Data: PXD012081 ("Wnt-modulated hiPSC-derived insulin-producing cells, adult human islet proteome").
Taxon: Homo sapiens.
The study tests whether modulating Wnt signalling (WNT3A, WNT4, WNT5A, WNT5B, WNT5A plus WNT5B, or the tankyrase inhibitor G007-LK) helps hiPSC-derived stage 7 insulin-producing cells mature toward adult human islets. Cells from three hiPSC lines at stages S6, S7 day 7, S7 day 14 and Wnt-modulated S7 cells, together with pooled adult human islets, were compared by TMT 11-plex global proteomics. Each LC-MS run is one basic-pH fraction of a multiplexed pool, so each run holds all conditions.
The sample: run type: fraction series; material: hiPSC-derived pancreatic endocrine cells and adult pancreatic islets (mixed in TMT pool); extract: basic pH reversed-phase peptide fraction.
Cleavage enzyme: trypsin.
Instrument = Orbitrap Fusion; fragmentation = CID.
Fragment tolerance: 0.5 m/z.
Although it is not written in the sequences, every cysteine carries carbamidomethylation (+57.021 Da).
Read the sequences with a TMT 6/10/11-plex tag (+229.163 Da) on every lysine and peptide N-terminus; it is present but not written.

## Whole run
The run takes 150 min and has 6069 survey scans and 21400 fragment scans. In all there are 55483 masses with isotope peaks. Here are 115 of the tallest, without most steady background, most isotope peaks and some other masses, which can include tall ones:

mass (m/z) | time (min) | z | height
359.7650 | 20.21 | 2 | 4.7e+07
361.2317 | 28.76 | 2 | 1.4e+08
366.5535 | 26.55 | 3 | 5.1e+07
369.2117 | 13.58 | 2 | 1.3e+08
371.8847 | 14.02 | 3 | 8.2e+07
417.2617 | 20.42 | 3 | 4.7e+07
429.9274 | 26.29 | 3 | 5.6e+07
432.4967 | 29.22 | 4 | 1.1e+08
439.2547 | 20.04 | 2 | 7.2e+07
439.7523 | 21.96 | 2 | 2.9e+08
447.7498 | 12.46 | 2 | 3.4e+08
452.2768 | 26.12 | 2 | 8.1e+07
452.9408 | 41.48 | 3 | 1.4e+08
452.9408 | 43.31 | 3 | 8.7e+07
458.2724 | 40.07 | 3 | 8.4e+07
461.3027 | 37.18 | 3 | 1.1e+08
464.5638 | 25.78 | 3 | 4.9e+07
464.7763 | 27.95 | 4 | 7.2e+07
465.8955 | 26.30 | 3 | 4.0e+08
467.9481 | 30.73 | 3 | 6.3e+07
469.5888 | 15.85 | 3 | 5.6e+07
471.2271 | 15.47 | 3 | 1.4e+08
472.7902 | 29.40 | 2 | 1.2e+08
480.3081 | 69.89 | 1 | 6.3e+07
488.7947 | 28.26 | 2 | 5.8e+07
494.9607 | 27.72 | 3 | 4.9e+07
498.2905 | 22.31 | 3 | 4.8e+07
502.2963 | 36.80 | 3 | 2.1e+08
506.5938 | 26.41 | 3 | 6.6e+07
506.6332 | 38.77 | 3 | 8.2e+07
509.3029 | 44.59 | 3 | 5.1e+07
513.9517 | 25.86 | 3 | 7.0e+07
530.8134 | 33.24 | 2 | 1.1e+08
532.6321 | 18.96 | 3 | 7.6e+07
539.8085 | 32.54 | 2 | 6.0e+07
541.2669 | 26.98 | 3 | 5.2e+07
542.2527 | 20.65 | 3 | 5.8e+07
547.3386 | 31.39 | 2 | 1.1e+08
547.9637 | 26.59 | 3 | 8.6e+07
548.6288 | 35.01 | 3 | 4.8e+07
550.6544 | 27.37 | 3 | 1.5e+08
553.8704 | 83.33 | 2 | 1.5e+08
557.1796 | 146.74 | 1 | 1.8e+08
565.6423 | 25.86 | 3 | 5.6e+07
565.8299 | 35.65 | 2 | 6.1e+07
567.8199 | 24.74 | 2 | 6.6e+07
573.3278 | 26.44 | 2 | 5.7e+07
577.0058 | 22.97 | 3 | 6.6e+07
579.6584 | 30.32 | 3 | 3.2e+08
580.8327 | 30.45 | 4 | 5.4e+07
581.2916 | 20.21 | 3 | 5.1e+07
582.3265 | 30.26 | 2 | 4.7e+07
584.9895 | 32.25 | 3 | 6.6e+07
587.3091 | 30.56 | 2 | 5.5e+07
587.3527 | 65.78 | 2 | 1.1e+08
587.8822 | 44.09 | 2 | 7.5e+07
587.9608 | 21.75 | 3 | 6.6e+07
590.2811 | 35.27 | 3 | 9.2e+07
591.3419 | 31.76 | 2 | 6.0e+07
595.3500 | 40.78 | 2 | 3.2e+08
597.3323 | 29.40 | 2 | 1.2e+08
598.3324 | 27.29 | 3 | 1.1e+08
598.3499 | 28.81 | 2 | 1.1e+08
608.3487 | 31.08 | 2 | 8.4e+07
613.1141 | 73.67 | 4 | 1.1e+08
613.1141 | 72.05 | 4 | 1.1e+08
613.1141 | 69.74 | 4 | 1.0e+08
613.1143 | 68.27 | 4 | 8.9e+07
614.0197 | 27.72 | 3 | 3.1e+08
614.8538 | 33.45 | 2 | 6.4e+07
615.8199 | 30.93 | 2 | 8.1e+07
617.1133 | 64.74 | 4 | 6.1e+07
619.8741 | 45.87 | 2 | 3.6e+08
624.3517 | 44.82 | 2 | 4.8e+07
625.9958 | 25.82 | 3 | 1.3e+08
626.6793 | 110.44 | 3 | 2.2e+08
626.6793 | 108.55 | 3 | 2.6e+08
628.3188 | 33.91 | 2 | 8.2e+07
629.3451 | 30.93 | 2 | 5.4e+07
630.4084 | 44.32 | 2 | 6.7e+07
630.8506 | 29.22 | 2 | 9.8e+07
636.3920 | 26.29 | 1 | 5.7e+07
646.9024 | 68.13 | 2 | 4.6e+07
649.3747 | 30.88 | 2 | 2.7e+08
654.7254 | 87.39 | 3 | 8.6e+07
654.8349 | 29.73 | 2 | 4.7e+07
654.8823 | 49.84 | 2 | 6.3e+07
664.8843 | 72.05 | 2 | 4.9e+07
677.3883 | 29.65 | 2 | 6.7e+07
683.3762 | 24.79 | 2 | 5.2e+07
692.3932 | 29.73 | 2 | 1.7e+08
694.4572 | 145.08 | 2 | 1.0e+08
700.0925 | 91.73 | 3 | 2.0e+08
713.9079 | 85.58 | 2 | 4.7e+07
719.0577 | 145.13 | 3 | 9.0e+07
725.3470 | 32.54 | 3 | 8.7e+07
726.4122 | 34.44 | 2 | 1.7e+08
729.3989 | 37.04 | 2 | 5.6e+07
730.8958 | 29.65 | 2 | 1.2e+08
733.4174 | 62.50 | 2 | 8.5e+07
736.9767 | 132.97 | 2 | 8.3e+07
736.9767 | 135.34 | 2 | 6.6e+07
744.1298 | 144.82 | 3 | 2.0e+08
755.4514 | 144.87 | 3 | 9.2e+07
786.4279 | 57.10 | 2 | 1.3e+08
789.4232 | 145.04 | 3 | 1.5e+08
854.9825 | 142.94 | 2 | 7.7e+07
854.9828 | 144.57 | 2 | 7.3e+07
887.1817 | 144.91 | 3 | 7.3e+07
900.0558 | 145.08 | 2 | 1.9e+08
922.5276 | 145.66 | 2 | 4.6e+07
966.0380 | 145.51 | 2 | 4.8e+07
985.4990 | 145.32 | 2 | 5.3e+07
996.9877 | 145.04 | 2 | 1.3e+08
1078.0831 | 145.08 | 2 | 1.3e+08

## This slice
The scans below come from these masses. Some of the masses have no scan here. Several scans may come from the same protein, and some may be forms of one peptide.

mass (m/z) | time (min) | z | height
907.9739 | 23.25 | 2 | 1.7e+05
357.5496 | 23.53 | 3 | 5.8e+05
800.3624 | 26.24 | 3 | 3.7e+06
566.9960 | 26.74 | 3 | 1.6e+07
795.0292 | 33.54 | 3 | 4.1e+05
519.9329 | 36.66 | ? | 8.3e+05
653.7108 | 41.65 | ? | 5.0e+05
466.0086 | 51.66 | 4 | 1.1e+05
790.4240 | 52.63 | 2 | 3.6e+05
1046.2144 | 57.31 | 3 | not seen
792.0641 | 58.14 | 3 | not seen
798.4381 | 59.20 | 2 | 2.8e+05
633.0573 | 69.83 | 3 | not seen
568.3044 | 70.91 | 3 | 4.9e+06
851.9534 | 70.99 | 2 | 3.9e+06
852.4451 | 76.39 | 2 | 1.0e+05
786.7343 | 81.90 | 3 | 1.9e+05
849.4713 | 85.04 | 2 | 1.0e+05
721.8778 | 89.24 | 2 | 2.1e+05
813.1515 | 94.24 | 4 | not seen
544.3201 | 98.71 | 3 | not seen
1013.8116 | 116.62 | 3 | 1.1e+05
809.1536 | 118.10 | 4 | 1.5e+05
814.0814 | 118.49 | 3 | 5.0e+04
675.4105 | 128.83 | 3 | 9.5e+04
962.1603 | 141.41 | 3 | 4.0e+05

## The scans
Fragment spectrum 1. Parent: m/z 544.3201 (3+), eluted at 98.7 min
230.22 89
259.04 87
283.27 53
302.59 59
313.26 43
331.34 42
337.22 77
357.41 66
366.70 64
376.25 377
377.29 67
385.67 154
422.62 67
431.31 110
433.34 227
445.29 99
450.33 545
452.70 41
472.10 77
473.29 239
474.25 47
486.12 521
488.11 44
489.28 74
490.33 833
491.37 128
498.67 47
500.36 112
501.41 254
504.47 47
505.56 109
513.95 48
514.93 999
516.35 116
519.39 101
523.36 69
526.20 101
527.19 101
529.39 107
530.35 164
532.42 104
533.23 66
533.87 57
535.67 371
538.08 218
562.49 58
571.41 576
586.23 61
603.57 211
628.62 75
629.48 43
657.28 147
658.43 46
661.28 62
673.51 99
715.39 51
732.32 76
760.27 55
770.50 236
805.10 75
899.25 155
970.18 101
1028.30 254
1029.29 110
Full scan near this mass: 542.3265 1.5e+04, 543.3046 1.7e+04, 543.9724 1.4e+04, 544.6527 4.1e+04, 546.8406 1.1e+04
Annotation:
mz,ion
514.93,b(7)(2+)
490.33,y(2)
571.41,b(8)(2+)
450.33,b(6)(2+)
376.25,y(1)
501.41,a(3)
473.29,y(2)-NH3
770.50,b(5)
603.57,y(3)
385.67,b(5)(2+)
657.28,b(4)
491.37,y(2) 13C
431.31,y(5)(2+)
529.39,b(3)
732.32,y(4)
377.29,y(1) 13C
366.70,y(4)(2+)
715.39,y(4)-NH3
474.25,y(2)-NH3 13C
658.43,b(4) 13C
Leading candidate: IADQLEELNK (99%)
Source protein: BAG family molecular chaperone regulator 1 (BAG1, Q99933)

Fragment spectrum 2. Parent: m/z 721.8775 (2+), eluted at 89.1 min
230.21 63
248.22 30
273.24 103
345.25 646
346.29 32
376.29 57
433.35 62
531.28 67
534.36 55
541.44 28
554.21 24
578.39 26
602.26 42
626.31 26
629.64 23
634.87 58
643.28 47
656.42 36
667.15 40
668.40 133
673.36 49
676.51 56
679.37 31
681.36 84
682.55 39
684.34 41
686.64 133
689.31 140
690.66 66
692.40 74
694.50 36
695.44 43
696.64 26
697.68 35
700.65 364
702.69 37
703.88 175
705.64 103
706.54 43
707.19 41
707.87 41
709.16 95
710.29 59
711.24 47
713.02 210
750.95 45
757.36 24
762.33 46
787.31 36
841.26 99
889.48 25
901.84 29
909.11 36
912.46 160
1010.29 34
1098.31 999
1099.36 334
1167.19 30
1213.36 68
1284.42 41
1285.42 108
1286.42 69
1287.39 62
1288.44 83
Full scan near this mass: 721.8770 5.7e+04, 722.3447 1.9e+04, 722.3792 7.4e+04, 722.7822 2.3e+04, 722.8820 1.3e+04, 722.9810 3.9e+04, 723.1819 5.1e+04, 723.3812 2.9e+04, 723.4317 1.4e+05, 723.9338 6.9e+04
Annotation:
mz,ion
1098.31,y(7)
345.25,b(1)
1099.36,y(7) 13C
713.02,prec-H2O(2+)
912.46,y(6)
841.26,y(5)
681.36,y(4)
531.28,b(2)
433.35,y(2)
376.29,y(1)
534.36,y(3)
762.33,b(4)
602.26,b(3)
682.55,y(4) 13C
Leading candidate: N(+0.98)WACFTGK (99%)
Source protein: Dipeptidyl peptidase 1 (CTSC, P53634)

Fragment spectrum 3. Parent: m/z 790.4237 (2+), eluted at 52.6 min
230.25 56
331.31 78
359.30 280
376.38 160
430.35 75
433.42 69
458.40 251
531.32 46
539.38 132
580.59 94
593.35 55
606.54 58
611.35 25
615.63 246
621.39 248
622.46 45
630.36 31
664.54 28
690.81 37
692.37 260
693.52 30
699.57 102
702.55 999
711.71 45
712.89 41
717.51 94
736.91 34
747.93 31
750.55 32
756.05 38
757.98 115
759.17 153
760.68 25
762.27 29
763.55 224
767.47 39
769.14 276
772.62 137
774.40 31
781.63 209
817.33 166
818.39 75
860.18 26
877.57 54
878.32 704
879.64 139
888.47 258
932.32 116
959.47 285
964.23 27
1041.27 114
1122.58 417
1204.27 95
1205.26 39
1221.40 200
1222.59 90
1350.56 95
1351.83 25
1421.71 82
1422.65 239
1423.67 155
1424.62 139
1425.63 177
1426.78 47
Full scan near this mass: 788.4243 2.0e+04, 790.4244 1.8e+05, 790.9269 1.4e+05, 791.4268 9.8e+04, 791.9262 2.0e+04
Annotation:
mz,ion
702.55,y(3)
878.32,b(6)
1122.58,y(7)
959.47,y(6)
359.30,b(1)
692.37,b(4)
888.47,y(5)
458.40,b(2)
621.39,b(3)
763.55,b(5)
781.63,prec-H2O(2+)
817.33,y(4)
376.38,y(1)
539.38,y(2)
331.31,a(1)
818.39,y(4) 13C
430.35,a(2)
593.35,a(3)
622.46,b(3) 13C
693.52,b(4) 13C
664.54,a(4)
611.35,y(8)(2+)
Leading candidate: EVYAADYYK (99%)
Source protein: Tyrosine-protein kinase transmembrane receptor ROR2 (ROR2, Q01974)

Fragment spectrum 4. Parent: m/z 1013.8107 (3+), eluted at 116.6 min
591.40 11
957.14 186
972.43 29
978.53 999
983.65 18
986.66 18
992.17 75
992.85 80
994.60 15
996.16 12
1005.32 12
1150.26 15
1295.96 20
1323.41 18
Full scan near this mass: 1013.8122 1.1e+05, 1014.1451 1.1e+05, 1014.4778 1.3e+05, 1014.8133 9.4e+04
Annotation:
mz,ion
957.14,y(7)-NH3
Leading candidate: ICCIGAGYVGGPTCSVIAHM(+15.99)CP(+15.99)EIR (10%) / ICCIGAGYVGGP(+15.99)TCSVIAHM(+15.99)CPEIR (10%) / ICCIGAGYVGGPTCSVIAH(+15.99)M(+15.99)CPEIR (5%) / NCCIGCRTVLSHQGAVCEFCQPR via the M+1 peak (5%) / another sequence or form (70%)
Source protein: UDP-glucose 6-dehydrogenase (UGDH, O60701), if the peptide is right

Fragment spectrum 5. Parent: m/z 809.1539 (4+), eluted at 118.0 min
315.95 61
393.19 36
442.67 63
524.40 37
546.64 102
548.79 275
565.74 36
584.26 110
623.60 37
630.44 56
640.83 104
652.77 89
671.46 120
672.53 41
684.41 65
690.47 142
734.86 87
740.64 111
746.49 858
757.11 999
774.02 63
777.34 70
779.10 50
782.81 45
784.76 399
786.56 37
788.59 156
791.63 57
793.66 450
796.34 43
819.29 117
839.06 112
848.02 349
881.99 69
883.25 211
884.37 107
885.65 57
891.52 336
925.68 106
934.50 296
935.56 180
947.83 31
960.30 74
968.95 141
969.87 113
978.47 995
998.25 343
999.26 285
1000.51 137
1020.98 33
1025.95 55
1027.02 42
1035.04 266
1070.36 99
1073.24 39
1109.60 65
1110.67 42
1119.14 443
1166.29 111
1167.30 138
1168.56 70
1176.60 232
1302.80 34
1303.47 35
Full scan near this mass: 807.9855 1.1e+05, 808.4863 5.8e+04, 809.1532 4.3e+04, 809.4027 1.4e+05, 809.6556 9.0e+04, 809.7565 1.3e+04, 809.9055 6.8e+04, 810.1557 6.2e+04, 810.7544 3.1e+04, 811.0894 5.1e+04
Annotation:
mz,ion
978.47,y(18)(2+)
746.49,y(21)(3+)
784.76,y(22)(3+)
998.25,b(6)
934.50,y(17)(2+)
883.25,b(5) or b(15)(2+)
968.95,y(18)-H2O(2+)
671.46,b(3)
819.29,y(14)(2+)
839.06,b(14)-H2O(2+) or y(15)-NH3(2+)
546.64,y(14)(3+)
1070.36,y(20)(2+)
734.86,y(12)(2+)
881.99,y(16)-H2O(2+)
1109.60,y(21)-H2O(2+)
315.95,y(5)(2+)
630.44,y(5)
672.53,b(3) 13C
524.40,b(2)
393.19,b(1)
1302.80,b(22)(2+)
Leading candidate: YMM(+15.99)IVDPAISSSGPAGSYRPYDEGLRR (60%) / YM(+15.99)MIVDPAISSSGPAGSYRPYDEGLRR (35%)
These differ only in where the modification sits.
Source protein: Lysosomal alpha-glucosidase (GAA, P10253)

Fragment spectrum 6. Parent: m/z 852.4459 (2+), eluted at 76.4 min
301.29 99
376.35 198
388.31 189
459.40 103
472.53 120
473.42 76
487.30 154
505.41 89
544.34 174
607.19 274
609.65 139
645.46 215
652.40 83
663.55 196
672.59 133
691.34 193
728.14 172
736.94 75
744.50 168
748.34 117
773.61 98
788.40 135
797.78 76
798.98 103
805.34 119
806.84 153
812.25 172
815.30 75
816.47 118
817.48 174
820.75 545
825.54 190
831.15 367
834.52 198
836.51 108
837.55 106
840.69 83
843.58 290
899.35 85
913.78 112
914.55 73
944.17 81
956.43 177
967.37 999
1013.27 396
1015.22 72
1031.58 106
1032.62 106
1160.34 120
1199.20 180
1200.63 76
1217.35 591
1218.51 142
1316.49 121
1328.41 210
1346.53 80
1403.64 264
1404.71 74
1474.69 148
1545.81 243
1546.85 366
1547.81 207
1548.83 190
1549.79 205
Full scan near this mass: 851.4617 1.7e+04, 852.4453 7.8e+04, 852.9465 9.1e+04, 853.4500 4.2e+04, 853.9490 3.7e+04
Annotation:
mz,ion
1217.35,y(9)
1013.27,y(7)
843.58,prec-H2O(2+)
1403.64,y(11)
1328.41,b(11)
376.35,y(1)
691.34,b(5)
388.31,b(2)
956.43,y(6)
544.34,b(4)
812.25,y(4)
487.30,b(3)
1218.51,y(9) 13C
1316.49,y(10)
1160.34,y(8)
805.34,b(7)
748.34,b(6)
459.40,a(3)
301.29,b(1)
505.41,y(2)
899.35,y(5)
652.40,y(3)
1200.63,y(9)-NH3
1404.71,y(11) 13C
Leading candidate: ASVGFGGSCFQ(+0.98)K (99%)
Source protein: UDP-glucose 6-dehydrogenase (UGDH, O60701)

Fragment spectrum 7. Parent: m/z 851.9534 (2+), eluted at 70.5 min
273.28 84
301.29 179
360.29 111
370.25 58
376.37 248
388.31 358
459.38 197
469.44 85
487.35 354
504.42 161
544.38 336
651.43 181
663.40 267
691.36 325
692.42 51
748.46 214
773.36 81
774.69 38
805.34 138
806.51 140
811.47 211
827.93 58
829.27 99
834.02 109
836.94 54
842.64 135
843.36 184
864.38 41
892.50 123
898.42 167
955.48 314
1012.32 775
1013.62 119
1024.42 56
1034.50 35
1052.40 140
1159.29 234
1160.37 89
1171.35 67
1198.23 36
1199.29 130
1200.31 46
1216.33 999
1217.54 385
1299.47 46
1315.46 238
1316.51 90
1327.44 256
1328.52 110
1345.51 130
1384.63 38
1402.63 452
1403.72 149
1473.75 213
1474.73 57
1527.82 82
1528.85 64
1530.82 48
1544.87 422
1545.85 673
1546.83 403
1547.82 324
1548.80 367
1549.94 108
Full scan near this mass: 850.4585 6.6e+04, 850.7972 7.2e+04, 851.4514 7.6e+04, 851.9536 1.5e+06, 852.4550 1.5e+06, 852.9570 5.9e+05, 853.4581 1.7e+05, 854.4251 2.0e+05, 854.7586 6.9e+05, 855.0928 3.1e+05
Compared with scan 6, this peptide measures about 0.99 Da lighter. Recurring here: that scan's b(1), b(2), b(3), b(4), b(5), b(6), b(7) and y(1).
Annotation:
mz,ion
1216.33,y(9)
1012.32,y(7)
1402.63,y(11)
388.31,b(2)
487.35,b(3)
544.38,b(4)
691.36,b(5)
955.48,y(6)
663.40,a(5)
1327.44,b(11)
376.37,y(1)
1315.46,y(10)
748.46,b(6)
811.47,y(4)
459.38,a(3)
651.43,y(3)
301.29,b(1)
898.42,y(5)
504.42,y(2)
1403.72,y(11) 13C
1052.40,b(9)
805.34,b(7)
892.50,b(8)
360.29,a(2)
1328.52,b(11) 13C
1316.51,y(10) 13C
469.44,b(3)-H2O or y(6)-H2O(2+)
273.28,a(1)
370.25,b(2)-H2O
1024.42,a(9)
692.42,b(5) 13C
864.38,a(8)
1384.63,y(11)-H2O
1034.50,b(9)-H2O
Leading candidate: ASVGFGGSCFQK (99%)
Source protein: UDP-glucose 6-dehydrogenase (UGDH, O60701)

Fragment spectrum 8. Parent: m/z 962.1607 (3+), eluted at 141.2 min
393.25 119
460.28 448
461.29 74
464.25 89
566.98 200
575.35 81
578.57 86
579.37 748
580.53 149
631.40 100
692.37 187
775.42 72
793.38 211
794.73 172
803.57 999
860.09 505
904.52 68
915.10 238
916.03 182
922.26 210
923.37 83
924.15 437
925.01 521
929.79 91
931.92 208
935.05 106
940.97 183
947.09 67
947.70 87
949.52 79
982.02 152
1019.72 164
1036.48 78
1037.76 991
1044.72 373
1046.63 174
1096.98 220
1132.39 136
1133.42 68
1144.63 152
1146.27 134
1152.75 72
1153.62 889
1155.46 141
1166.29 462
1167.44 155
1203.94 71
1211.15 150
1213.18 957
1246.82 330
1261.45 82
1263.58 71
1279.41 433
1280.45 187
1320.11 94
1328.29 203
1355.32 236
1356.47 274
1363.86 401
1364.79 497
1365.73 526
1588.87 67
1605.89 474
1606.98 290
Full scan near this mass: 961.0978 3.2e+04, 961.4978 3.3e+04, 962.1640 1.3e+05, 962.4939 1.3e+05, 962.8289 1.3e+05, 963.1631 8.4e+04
Annotation: -
Leading candidate: no peptide assigned

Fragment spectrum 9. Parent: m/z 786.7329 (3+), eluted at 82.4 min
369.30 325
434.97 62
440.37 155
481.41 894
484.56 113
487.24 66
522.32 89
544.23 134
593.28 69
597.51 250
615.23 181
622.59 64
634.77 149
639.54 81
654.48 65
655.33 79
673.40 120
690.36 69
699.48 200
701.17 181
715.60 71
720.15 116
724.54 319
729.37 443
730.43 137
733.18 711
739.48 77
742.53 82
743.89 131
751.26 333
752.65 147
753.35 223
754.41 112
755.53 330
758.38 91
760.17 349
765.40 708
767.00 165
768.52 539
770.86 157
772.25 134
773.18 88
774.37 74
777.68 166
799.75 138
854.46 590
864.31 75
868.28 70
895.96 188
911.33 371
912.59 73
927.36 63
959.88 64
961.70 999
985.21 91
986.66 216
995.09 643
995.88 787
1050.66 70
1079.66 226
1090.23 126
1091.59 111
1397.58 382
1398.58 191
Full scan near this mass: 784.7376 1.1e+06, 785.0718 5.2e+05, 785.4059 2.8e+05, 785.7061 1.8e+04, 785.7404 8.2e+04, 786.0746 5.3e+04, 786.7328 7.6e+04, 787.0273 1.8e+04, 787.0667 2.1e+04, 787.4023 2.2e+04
Annotation:
mz,ion
961.70,y(9)
481.41,y(9)(2+)
995.88,b(17)(2+)
765.40,b(5)-H2O
854.46,b(6)
1397.58,b(11)
911.33,b(7)
369.30,y(3)
724.54,y(13)(2+)
597.51,b(4)
753.35,y(14)(2+)
986.66,b(17)-H2O(2+)
699.48,b(11)(2+)
1398.58,b(11) 13C
895.96,b(15)(2+)
440.37,y(4)
634.77,b(10)(2+)
743.89,y(14)-H2O(2+)
639.54,y(6)
864.31,y(8)
715.60,y(13)-H2O(2+)
690.36,b(11)-H2O(2+)
959.88,b(16)(2+)
Leading candidate: APQAWAGPMEEPPQAQAPPR (99%)
Source protein: Drebrin (DBN1, Q16643)

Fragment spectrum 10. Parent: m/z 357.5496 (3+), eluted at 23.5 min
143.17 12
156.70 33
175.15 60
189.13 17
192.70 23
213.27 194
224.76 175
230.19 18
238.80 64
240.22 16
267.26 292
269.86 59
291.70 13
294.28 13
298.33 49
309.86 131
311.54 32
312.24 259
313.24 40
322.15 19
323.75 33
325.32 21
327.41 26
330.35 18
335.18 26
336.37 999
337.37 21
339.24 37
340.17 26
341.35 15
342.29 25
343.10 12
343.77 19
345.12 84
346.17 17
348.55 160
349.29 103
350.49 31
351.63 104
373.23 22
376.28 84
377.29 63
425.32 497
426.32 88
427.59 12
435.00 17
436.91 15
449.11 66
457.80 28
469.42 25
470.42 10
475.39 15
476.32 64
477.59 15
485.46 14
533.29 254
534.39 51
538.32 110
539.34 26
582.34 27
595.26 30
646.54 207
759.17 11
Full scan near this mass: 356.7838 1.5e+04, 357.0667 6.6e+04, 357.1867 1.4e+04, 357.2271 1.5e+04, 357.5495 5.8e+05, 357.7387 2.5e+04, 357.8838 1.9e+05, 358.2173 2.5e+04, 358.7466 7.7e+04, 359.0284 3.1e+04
Annotation:
mz,ion
425.32,y(3)
267.26,b(3)(2+)
312.24,y(2)
533.29,b(3)
646.54,b(4)
213.27,y(3)(2+)
538.32,y(4)
351.63,prec-H2O(3+)
349.29,a(1)
426.32,y(3) 13C
476.32,b(2)
175.15,y(1)
269.86,y(4)(2+)
534.39,b(3) 13C
298.33,y(5)(2+)
323.75,b(4)(2+)
156.70,y(2)(2+)
539.34,y(4) 13C
Leading candidate: M(+15.99)VGIIHR (99%)
Source protein: Pre-B-cell leukemia transcription factor 3 (PBX3, P40426)

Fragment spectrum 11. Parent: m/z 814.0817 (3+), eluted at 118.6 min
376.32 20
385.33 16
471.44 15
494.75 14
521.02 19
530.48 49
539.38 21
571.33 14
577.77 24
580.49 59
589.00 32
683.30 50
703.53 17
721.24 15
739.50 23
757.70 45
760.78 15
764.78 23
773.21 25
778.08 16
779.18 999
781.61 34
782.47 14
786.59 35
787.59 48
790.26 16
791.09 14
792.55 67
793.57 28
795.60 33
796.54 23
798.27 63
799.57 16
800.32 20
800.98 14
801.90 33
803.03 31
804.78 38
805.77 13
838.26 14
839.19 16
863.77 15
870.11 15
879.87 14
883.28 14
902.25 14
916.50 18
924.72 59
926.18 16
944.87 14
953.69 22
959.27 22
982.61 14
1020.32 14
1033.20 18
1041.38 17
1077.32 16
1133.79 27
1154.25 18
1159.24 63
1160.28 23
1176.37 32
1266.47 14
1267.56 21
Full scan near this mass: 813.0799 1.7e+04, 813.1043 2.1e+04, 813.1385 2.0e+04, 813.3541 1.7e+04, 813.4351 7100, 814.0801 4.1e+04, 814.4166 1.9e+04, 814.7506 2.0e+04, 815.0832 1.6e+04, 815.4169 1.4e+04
Annotation: -
Leading candidate: none found

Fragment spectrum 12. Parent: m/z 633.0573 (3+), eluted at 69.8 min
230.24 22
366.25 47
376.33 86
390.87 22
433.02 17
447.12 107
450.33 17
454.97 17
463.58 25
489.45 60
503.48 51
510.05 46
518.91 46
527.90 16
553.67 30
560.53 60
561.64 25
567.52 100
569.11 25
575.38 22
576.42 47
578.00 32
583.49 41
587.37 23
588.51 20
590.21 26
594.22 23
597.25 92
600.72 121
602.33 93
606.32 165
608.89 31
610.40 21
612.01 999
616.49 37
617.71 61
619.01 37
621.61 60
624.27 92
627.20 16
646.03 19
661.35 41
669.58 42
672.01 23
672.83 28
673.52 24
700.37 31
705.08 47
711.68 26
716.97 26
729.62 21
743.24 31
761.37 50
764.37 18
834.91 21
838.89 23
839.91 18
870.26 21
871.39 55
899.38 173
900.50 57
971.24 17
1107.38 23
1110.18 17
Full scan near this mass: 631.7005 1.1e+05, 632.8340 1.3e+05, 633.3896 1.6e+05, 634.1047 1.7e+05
Annotation:
mz,ion
447.12,y(5)(2+) or b(4)(2+)
567.52,b(6)(2+)
376.33,y(1)
489.45,y(2)
705.08,b(8)(2+)
587.37,b(1)
Leading candidate: KFSAIQM(+15.99)QLK (99%)
Source protein: Pre-B-cell leukemia transcription factor 2 (PBX2, P40425) (or a close relative)

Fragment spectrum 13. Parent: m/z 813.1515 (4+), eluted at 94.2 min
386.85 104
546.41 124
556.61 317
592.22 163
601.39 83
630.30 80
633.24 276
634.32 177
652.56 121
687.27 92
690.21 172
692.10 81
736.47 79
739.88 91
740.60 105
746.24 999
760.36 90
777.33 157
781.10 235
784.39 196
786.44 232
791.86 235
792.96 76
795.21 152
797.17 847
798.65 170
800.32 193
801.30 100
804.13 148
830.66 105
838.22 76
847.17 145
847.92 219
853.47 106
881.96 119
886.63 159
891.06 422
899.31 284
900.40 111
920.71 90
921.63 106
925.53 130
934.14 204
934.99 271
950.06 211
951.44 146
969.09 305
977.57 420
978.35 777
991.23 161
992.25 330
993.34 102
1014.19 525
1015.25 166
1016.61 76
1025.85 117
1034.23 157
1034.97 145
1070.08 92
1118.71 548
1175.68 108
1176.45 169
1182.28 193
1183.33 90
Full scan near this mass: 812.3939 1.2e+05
Annotation:
mz,ion
746.24,y(21)(3+)
978.35,y(18)(2+)
1118.71,y(21)(2+)
1014.19,b(6)
891.06,y(16)(2+) or b(15)(2+)
899.31,b(5)
934.14,y(17)(2+)
800.32,b(4)
1182.28,b(8)
1015.25,b(6) 13C
1034.23,y(19)(2+)
900.40,b(5) 13C
801.30,b(4) 13C
687.27,b(3)
1070.08,y(20)(2+)
1183.33,b(8) 13C
630.30,y(5)
838.22,y(15)-H2O(2+)
Leading candidate: YM(+15.99)M(+15.99)IVDPAISSSGPAGSYRPYDEGLRR (99%)
Source protein: Lysosomal alpha-glucosidase (GAA, P10253)

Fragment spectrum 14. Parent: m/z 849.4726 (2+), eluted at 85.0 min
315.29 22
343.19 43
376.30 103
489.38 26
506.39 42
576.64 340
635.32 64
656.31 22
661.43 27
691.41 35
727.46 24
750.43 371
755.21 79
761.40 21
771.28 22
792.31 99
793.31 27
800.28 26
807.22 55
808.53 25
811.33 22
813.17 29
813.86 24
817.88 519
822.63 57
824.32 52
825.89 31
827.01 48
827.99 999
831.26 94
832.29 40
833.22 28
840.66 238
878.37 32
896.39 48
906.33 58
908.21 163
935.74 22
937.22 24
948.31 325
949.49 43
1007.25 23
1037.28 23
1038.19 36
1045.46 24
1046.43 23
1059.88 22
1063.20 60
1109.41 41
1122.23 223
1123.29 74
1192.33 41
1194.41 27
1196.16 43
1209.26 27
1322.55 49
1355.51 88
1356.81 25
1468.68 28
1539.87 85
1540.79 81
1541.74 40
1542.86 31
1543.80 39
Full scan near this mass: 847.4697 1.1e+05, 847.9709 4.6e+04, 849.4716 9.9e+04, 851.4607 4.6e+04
Annotation:
mz,ion
750.43,b(4)
576.64,y(3)
948.31,y(7)
840.66,prec-H2O(2+)
1122.23,b(8)
376.30,y(1)
792.31,y(5)
1355.51,y(10)
1123.29,b(8) 13C
635.32,b(3)
906.33,b(6)
807.22,b(5)
1322.55,b(10)
949.49,y(7) 13C
343.19,b(1)
691.41,y(4)
878.37,a(6)
793.31,y(5) 13C
1209.26,b(9)
489.38,y(2)
1045.46,y(8)-H2O
1007.25,b(7)
Leading candidate: LYEN(+0.98)GVTDSLK (99%)
Source protein: Cytochrome P450 20A1 (CYP20A1, Q6UW02)

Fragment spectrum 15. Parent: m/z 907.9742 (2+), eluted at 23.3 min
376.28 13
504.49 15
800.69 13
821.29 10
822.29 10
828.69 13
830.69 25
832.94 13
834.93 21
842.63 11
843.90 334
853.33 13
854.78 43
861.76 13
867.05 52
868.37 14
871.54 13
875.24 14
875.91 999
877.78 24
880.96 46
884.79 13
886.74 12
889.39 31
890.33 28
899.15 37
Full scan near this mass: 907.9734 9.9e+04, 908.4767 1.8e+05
Annotation:
mz,ion
899.15,prec-H2O(2+)
Leading candidate: STM(+15.99)M(+15.99)TQEQIQK (60%) / another sequence or form (40%)
Source protein: Unconventional myosin-VI (MYO6, Q9UM54), if the peptide is right

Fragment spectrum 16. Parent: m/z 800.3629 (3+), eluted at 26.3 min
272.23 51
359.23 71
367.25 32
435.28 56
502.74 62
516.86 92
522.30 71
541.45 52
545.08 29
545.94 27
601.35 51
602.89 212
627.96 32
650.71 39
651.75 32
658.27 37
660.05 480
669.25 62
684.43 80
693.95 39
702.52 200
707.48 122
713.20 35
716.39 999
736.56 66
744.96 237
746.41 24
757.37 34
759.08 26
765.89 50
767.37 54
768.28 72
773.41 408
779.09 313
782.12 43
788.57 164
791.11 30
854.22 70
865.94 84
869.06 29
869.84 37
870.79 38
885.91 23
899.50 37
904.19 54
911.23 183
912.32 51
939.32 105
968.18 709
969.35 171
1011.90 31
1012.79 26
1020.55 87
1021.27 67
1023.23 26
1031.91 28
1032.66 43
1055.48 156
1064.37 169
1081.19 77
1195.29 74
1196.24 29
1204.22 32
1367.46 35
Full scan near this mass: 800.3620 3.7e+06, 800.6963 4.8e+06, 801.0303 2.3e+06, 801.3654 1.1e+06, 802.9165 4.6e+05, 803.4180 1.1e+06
Annotation:
mz,ion
716.39,b(12)(2+)
968.18,y(9)
660.05,b(11)(2+)
773.41,b(14)(2+)
744.96,b(13)(2+)
602.89,b(10)(2+)
911.23,y(8)
969.35,y(9) 13C
1064.37,b(19)(2+) or y(10)-NH3
1055.48,b(19)-H2O(2+)
939.32,b(17)(2+)
516.86,b(8)(2+)
1020.55,b(18)(2+)
865.94,b(16)(2+)
684.43,y(13)(2+)
1195.29,y(11)
522.30,y(4)
359.23,y(3)
854.22,y(7)
669.25,y(5)
912.32,y(8) 13C
765.89,y(14)(2+)
658.27,b(4)
1367.46,y(13)
367.25,b(1)
545.08,b(9)(2+)
1196.24,y(11) 13C
Leading candidate: HSM(+15.99)GPGGYGDNLGGGQM(+15.99)YSPR (99%)
Source protein: Pre-B-cell leukemia transcription factor 2 (PBX2, P40425)

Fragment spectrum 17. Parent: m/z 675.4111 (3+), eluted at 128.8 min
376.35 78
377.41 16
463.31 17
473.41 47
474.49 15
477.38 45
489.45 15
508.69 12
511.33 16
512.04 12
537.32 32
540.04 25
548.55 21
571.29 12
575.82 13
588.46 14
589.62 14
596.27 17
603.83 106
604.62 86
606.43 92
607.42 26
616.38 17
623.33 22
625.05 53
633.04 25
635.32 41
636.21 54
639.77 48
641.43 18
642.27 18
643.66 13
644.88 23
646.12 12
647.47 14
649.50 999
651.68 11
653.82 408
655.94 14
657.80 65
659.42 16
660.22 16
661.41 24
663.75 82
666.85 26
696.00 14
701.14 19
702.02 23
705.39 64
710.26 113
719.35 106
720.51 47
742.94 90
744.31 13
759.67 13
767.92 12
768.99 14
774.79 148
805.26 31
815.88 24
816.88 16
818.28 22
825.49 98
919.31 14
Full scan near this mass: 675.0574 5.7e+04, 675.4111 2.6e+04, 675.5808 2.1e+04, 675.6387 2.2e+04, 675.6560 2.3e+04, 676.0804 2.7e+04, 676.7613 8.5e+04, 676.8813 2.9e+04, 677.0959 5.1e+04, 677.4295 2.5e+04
Annotation:
mz,ion
653.82,b(10)(2+)
774.79,b(12)(2+)
710.26,b(11)(2+)
719.35,y(4)
603.83,b(9)(2+)
606.43,y(3)
376.35,y(1)
720.51,y(4) 13C
477.38,y(2)
607.42,y(3) 13C
540.04,b(8)(2+)
377.41,y(1) 13C
Leading candidate: LHLLSVEGQVIETK (99%)
Source protein: Cytochrome P450 20A1 (CYP20A1, Q6UW02)

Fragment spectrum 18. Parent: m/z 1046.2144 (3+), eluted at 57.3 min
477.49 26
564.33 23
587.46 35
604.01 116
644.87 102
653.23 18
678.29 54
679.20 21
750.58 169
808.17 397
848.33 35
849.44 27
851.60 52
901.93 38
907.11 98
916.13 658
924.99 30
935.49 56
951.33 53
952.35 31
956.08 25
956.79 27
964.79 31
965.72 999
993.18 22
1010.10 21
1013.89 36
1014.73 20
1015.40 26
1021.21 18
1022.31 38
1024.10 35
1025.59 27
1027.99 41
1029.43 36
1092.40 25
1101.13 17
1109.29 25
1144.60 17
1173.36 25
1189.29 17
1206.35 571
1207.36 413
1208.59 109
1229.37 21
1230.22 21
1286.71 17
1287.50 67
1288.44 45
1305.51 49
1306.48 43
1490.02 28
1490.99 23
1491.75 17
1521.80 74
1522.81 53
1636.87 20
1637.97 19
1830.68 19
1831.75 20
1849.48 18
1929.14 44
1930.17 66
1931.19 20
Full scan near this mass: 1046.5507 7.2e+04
Annotation:
mz,ion
965.72,b(14)(2+)
916.13,b(13)(2+)
1206.35,y(10)
1207.36,y(10) 13C
808.17,b(11)(2+)
750.58,b(10)(2+)
604.01,y(10)(2+)
644.87,b(8)(2+)
907.11,b(13)-H2O(2+)
1521.80,y(13)
935.49,y(7)
678.29,y(4)
1522.81,y(13) 13C
851.60,b(12)(2+)
1305.51,y(11)
1306.48,y(11) 13C
1022.31,y(8)
1013.89,b(15)(2+)
848.33,y(6)
587.46,b(7)(2+)
924.99,y(16)(2+)
564.33,y(3)
679.20,y(4) 13C
1636.87,y(14)
1637.97,y(14) 13C
Leading candidate: GKLSAEENPDDSEVPSSSGINSTK via the M+1 peak (99%)
Source protein: General transcription factor 3C polypeptide 3 (GTF3C3, Q9Y5Q9)

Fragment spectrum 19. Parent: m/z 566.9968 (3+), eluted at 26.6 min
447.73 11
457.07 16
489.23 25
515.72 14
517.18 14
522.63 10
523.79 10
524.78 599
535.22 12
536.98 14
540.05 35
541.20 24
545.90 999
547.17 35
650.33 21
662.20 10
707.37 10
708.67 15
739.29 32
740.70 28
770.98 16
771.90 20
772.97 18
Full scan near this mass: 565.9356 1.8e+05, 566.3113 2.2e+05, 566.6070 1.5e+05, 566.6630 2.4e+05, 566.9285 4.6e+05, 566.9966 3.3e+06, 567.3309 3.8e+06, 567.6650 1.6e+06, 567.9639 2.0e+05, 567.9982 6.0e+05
Annotation: -
Leading candidate: M(+15.99)KLEM(+15.99)EAK (90%)
Source protein: Unconventional myosin-VI (MYO6, Q9UM54)

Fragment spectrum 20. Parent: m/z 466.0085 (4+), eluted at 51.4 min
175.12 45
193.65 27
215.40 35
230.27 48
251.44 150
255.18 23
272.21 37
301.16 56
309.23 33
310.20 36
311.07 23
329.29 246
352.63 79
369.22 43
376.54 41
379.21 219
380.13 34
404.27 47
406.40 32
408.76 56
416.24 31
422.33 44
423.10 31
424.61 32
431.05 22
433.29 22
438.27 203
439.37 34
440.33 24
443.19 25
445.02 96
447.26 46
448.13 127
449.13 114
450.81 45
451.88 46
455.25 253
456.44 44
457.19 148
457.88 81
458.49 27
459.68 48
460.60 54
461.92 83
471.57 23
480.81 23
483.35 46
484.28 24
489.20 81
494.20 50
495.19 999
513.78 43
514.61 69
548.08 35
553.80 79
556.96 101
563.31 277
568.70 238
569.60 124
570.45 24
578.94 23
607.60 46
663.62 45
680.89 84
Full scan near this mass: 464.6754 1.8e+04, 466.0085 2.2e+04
Annotation:
mz,ion
495.19,b(8)(3+)
563.31,b(10)(3+)
379.21,y(3)
251.44,b(2)(2+)
556.96,y(7)(2+)
680.89,y(9)(2+)
494.20,y(4)
175.12,y(1)
380.13,y(3) 13C
Leading candidate: RDFTFNKDGFR (99%)
Source protein: Lysosomal alpha-glucosidase (GAA, P10253)

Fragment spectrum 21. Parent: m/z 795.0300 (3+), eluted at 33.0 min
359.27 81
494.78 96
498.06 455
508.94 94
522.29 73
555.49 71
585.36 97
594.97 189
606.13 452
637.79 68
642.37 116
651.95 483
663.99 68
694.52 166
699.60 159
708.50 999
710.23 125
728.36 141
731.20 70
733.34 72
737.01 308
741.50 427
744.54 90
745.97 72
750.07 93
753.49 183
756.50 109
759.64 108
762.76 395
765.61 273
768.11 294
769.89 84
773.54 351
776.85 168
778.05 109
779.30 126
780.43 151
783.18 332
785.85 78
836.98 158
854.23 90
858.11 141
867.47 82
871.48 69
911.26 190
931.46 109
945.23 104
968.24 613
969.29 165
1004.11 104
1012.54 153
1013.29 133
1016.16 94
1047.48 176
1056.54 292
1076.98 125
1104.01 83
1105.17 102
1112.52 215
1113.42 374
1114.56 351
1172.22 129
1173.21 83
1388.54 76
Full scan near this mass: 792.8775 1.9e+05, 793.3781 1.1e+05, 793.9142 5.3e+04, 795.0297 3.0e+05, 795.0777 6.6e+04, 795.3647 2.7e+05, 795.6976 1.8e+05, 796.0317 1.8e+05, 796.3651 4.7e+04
Against scan 16, the neutral mass is about 16.00 Da lighter. Shared peaks include that scan's y(3), y(4), y(7), y(8) and y(9). Moved by the same mass, divided by the ion's charge: that scan's b(4) to 642.37, b(8)(2+) to 508.94, b(10)(2+) to 594.97, b(11)(2+) to 651.95, b(12)(2+) to 708.50.
Annotation:
mz,ion
708.50,b(12)(2+)
968.24,y(9)
651.95,b(11)(2+)
737.01,b(13)(2+)
1056.54,b(19)(2+)
911.26,y(8)
594.97,b(10)(2+)
1047.48,b(19)-H2O(2+)
969.29,y(9) 13C
780.43,y(6)-NH3
858.11,b(16)(2+)
1013.29,b(18)(2+)
642.37,b(4)
756.50,b(14)-H2O(2+)
931.46,b(17)(2+)
1004.11,b(18)-H2O(2+)
1105.17,b(20)(2+)
585.36,b(3)
508.94,b(8)(2+)
854.23,y(7)
359.27,y(3)
522.29,y(4)
871.48,y(17)(2+)
Leading candidate: HSMGPGGYGDNLGGGQM(+15.99)YSPR (99%)
Source protein: Pre-B-cell leukemia transcription factor 2 (PBX2, P40425)

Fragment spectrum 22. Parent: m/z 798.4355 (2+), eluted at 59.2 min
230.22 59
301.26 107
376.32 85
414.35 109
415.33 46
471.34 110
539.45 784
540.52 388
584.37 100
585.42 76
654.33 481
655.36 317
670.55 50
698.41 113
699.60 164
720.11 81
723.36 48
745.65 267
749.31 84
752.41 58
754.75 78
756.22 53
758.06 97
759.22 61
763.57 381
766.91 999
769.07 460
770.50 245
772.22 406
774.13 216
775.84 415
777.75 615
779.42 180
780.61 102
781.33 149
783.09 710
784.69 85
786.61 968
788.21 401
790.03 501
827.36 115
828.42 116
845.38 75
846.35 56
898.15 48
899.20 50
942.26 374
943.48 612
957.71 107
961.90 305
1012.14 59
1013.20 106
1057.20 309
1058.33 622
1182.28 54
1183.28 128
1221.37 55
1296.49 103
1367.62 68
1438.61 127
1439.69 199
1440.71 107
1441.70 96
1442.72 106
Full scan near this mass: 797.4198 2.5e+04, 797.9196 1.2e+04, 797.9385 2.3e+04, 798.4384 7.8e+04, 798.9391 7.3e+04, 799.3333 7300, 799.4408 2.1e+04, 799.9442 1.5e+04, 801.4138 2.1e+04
Annotation:
mz,ion
790.03,prec-NH3(2+)
654.33,y(3)
769.07,y(4)
942.26,b(7)
1057.20,b(8)
827.36,b(6)
698.41,b(5)
471.34,b(3)
301.26,b(1)
584.37,b(4)
376.32,y(1)
1012.14,y(6)
1182.28,y(8)
898.15,y(5)
Leading candidate: ALGLNEN(+0.98)DYK (98%)
Source protein: Unconventional myosin-VI (MYO6, Q9UM54)

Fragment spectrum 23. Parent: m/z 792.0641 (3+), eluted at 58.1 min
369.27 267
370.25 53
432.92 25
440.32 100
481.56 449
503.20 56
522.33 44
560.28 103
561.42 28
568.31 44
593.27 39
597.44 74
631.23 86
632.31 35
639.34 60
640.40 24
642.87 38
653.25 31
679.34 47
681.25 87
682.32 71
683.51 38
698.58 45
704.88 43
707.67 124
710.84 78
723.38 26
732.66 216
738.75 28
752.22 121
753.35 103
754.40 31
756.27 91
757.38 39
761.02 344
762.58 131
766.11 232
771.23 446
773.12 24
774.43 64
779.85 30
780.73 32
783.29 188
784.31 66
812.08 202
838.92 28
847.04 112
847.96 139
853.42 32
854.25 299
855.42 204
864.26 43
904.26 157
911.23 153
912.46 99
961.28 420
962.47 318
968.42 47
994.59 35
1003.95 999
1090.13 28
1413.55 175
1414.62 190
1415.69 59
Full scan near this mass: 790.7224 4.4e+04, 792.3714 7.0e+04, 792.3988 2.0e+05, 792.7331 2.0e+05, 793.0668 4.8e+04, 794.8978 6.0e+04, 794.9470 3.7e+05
Against scan 9, this peptide measures about 15.99 Da heavier. The peaks in common include that scan's b(6), b(7), y(3), y(4), y(6), y(8), y(9) and y(9)(2+). Moved by the same mass, divided by the ion's charge: that scan's b(10)(2+) to 642.87, b(11) to 1413.55, b(11)(2+) to 707.67, b(15)(2+) to 904.26, b(17)(2+) to 1003.95.
Annotation:
mz,ion
1003.95,b(17)(2+)
481.56,y(9)(2+)
961.28,y(9)
761.02,y(14)(2+)
962.47,y(9) 13C
854.25,b(6)
369.27,y(3)
732.66,y(13)(2+)
855.42,b(6) 13C
1414.62,b(11) 13C
783.29,b(5)
1413.55,b(11)
904.26,b(15)(2+)
911.23,b(7)
707.67,b(11)(2+)
752.22,y(14)-NH3(2+) or y(14)-H2O(2+)
440.32,y(4)
756.27,b(12)(2+)
784.31,b(5) 13C
639.34,y(6)
568.31,y(5)
864.26,y(8)
642.87,b(10)(2+)
640.40,y(6) 13C
Leading candidate: APQAWAGPM(+15.99)EEPPQAQAPPR (95%)
Source protein: Drebrin (DBN1, Q16643)

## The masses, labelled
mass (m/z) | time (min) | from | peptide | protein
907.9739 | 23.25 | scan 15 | STM(+15.99)M(+15.99)TQEQIQK (uncertain) | MYO6, if the peptide is right
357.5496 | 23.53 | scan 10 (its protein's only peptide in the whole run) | M(+15.99)VGIIHR | PBX3 (rests on one peptide)
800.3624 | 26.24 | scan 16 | HSM(+15.99)GPGGYGDNLGGGQM(+15.99)YSPR | PBX2
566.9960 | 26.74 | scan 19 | M(+15.99)KLEM(+15.99)EAK | MYO6
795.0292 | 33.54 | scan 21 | HSMGPGGYGDNLGGGQM(+15.99)YSPR | PBX2
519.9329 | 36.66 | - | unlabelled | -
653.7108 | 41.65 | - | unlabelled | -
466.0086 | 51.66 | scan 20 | RDFTFNKDGFR | GAA
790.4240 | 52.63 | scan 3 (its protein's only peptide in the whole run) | EVYAADYYK | ROR2 (rests on one peptide)
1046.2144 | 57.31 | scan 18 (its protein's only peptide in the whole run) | GKLSAEENPDDSEVPSSSGINSTK via the M+1 peak | GTF3C3 (rests on one peptide)
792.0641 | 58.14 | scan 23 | APQAWAGPM(+15.99)EEPPQAQAPPR | DBN1
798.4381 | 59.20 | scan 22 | ALGLNEN(+0.98)DYK | MYO6
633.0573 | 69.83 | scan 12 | KFSAIQM(+15.99)QLK | PBX2 (or a close relative)
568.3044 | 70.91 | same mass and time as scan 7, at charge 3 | ASVGFGGSCFQK | UGDH
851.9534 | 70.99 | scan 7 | ASVGFGGSCFQK | UGDH
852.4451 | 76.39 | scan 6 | ASVGFGGSCFQ(+0.98)K | UGDH
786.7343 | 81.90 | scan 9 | APQAWAGPMEEPPQAQAPPR | DBN1
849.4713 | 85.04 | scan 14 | LYEN(+0.98)GVTDSLK | CYP20A1
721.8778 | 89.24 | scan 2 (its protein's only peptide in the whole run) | N(+0.98)WACFTGK | CTSC (rests on one peptide)
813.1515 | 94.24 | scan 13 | YM(+15.99)M(+15.99)IVDPAISSSGPAGSYRPYDEGLRR | GAA
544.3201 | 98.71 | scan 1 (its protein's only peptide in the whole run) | IADQLEELNK | BAG1 (rests on one peptide)
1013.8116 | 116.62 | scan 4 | ICCIGAGYVGGPTCSVIAHM(+15.99)CP(+15.99)EIR (only a guess) | UGDH, if the peptide is right
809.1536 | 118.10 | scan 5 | YMM(+15.99)IVDPAISSSGPAGSYRPYDEGLRR (site uncertain) | GAA
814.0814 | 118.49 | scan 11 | unlabelled | -
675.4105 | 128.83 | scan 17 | LHLLSVEGQVIETK | CYP20A1
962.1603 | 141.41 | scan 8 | unlabelled | -

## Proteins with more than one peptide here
- Scans 5, 13 and 20: 2 peptides of Lysosomal alpha-glucosidase (GAA, P10253). These scans cover residues 412-422 and 438-464 of its 952 residues.
- Scans 12, 16 and 21: 2 peptides of Pre-B-cell leukemia transcription factor 2 (PBX2, P40425). These scans cover residues 218-227 and 377-397 of its 430 residues. 1 of the peptides could also come from a close relative.
- Scans 14 and 17: 2 peptides of Cytochrome P450 20A1 (CYP20A1, Q6UW02). These scans cover residues 126-136 and 430-443 of its 462 residues.
- Scans 19 and 22: 2 peptides of Unconventional myosin-VI (MYO6, Q9UM54). These scans cover residues 741-750 and 956-963 of its 1294 residues. Scan 15 may belong here too.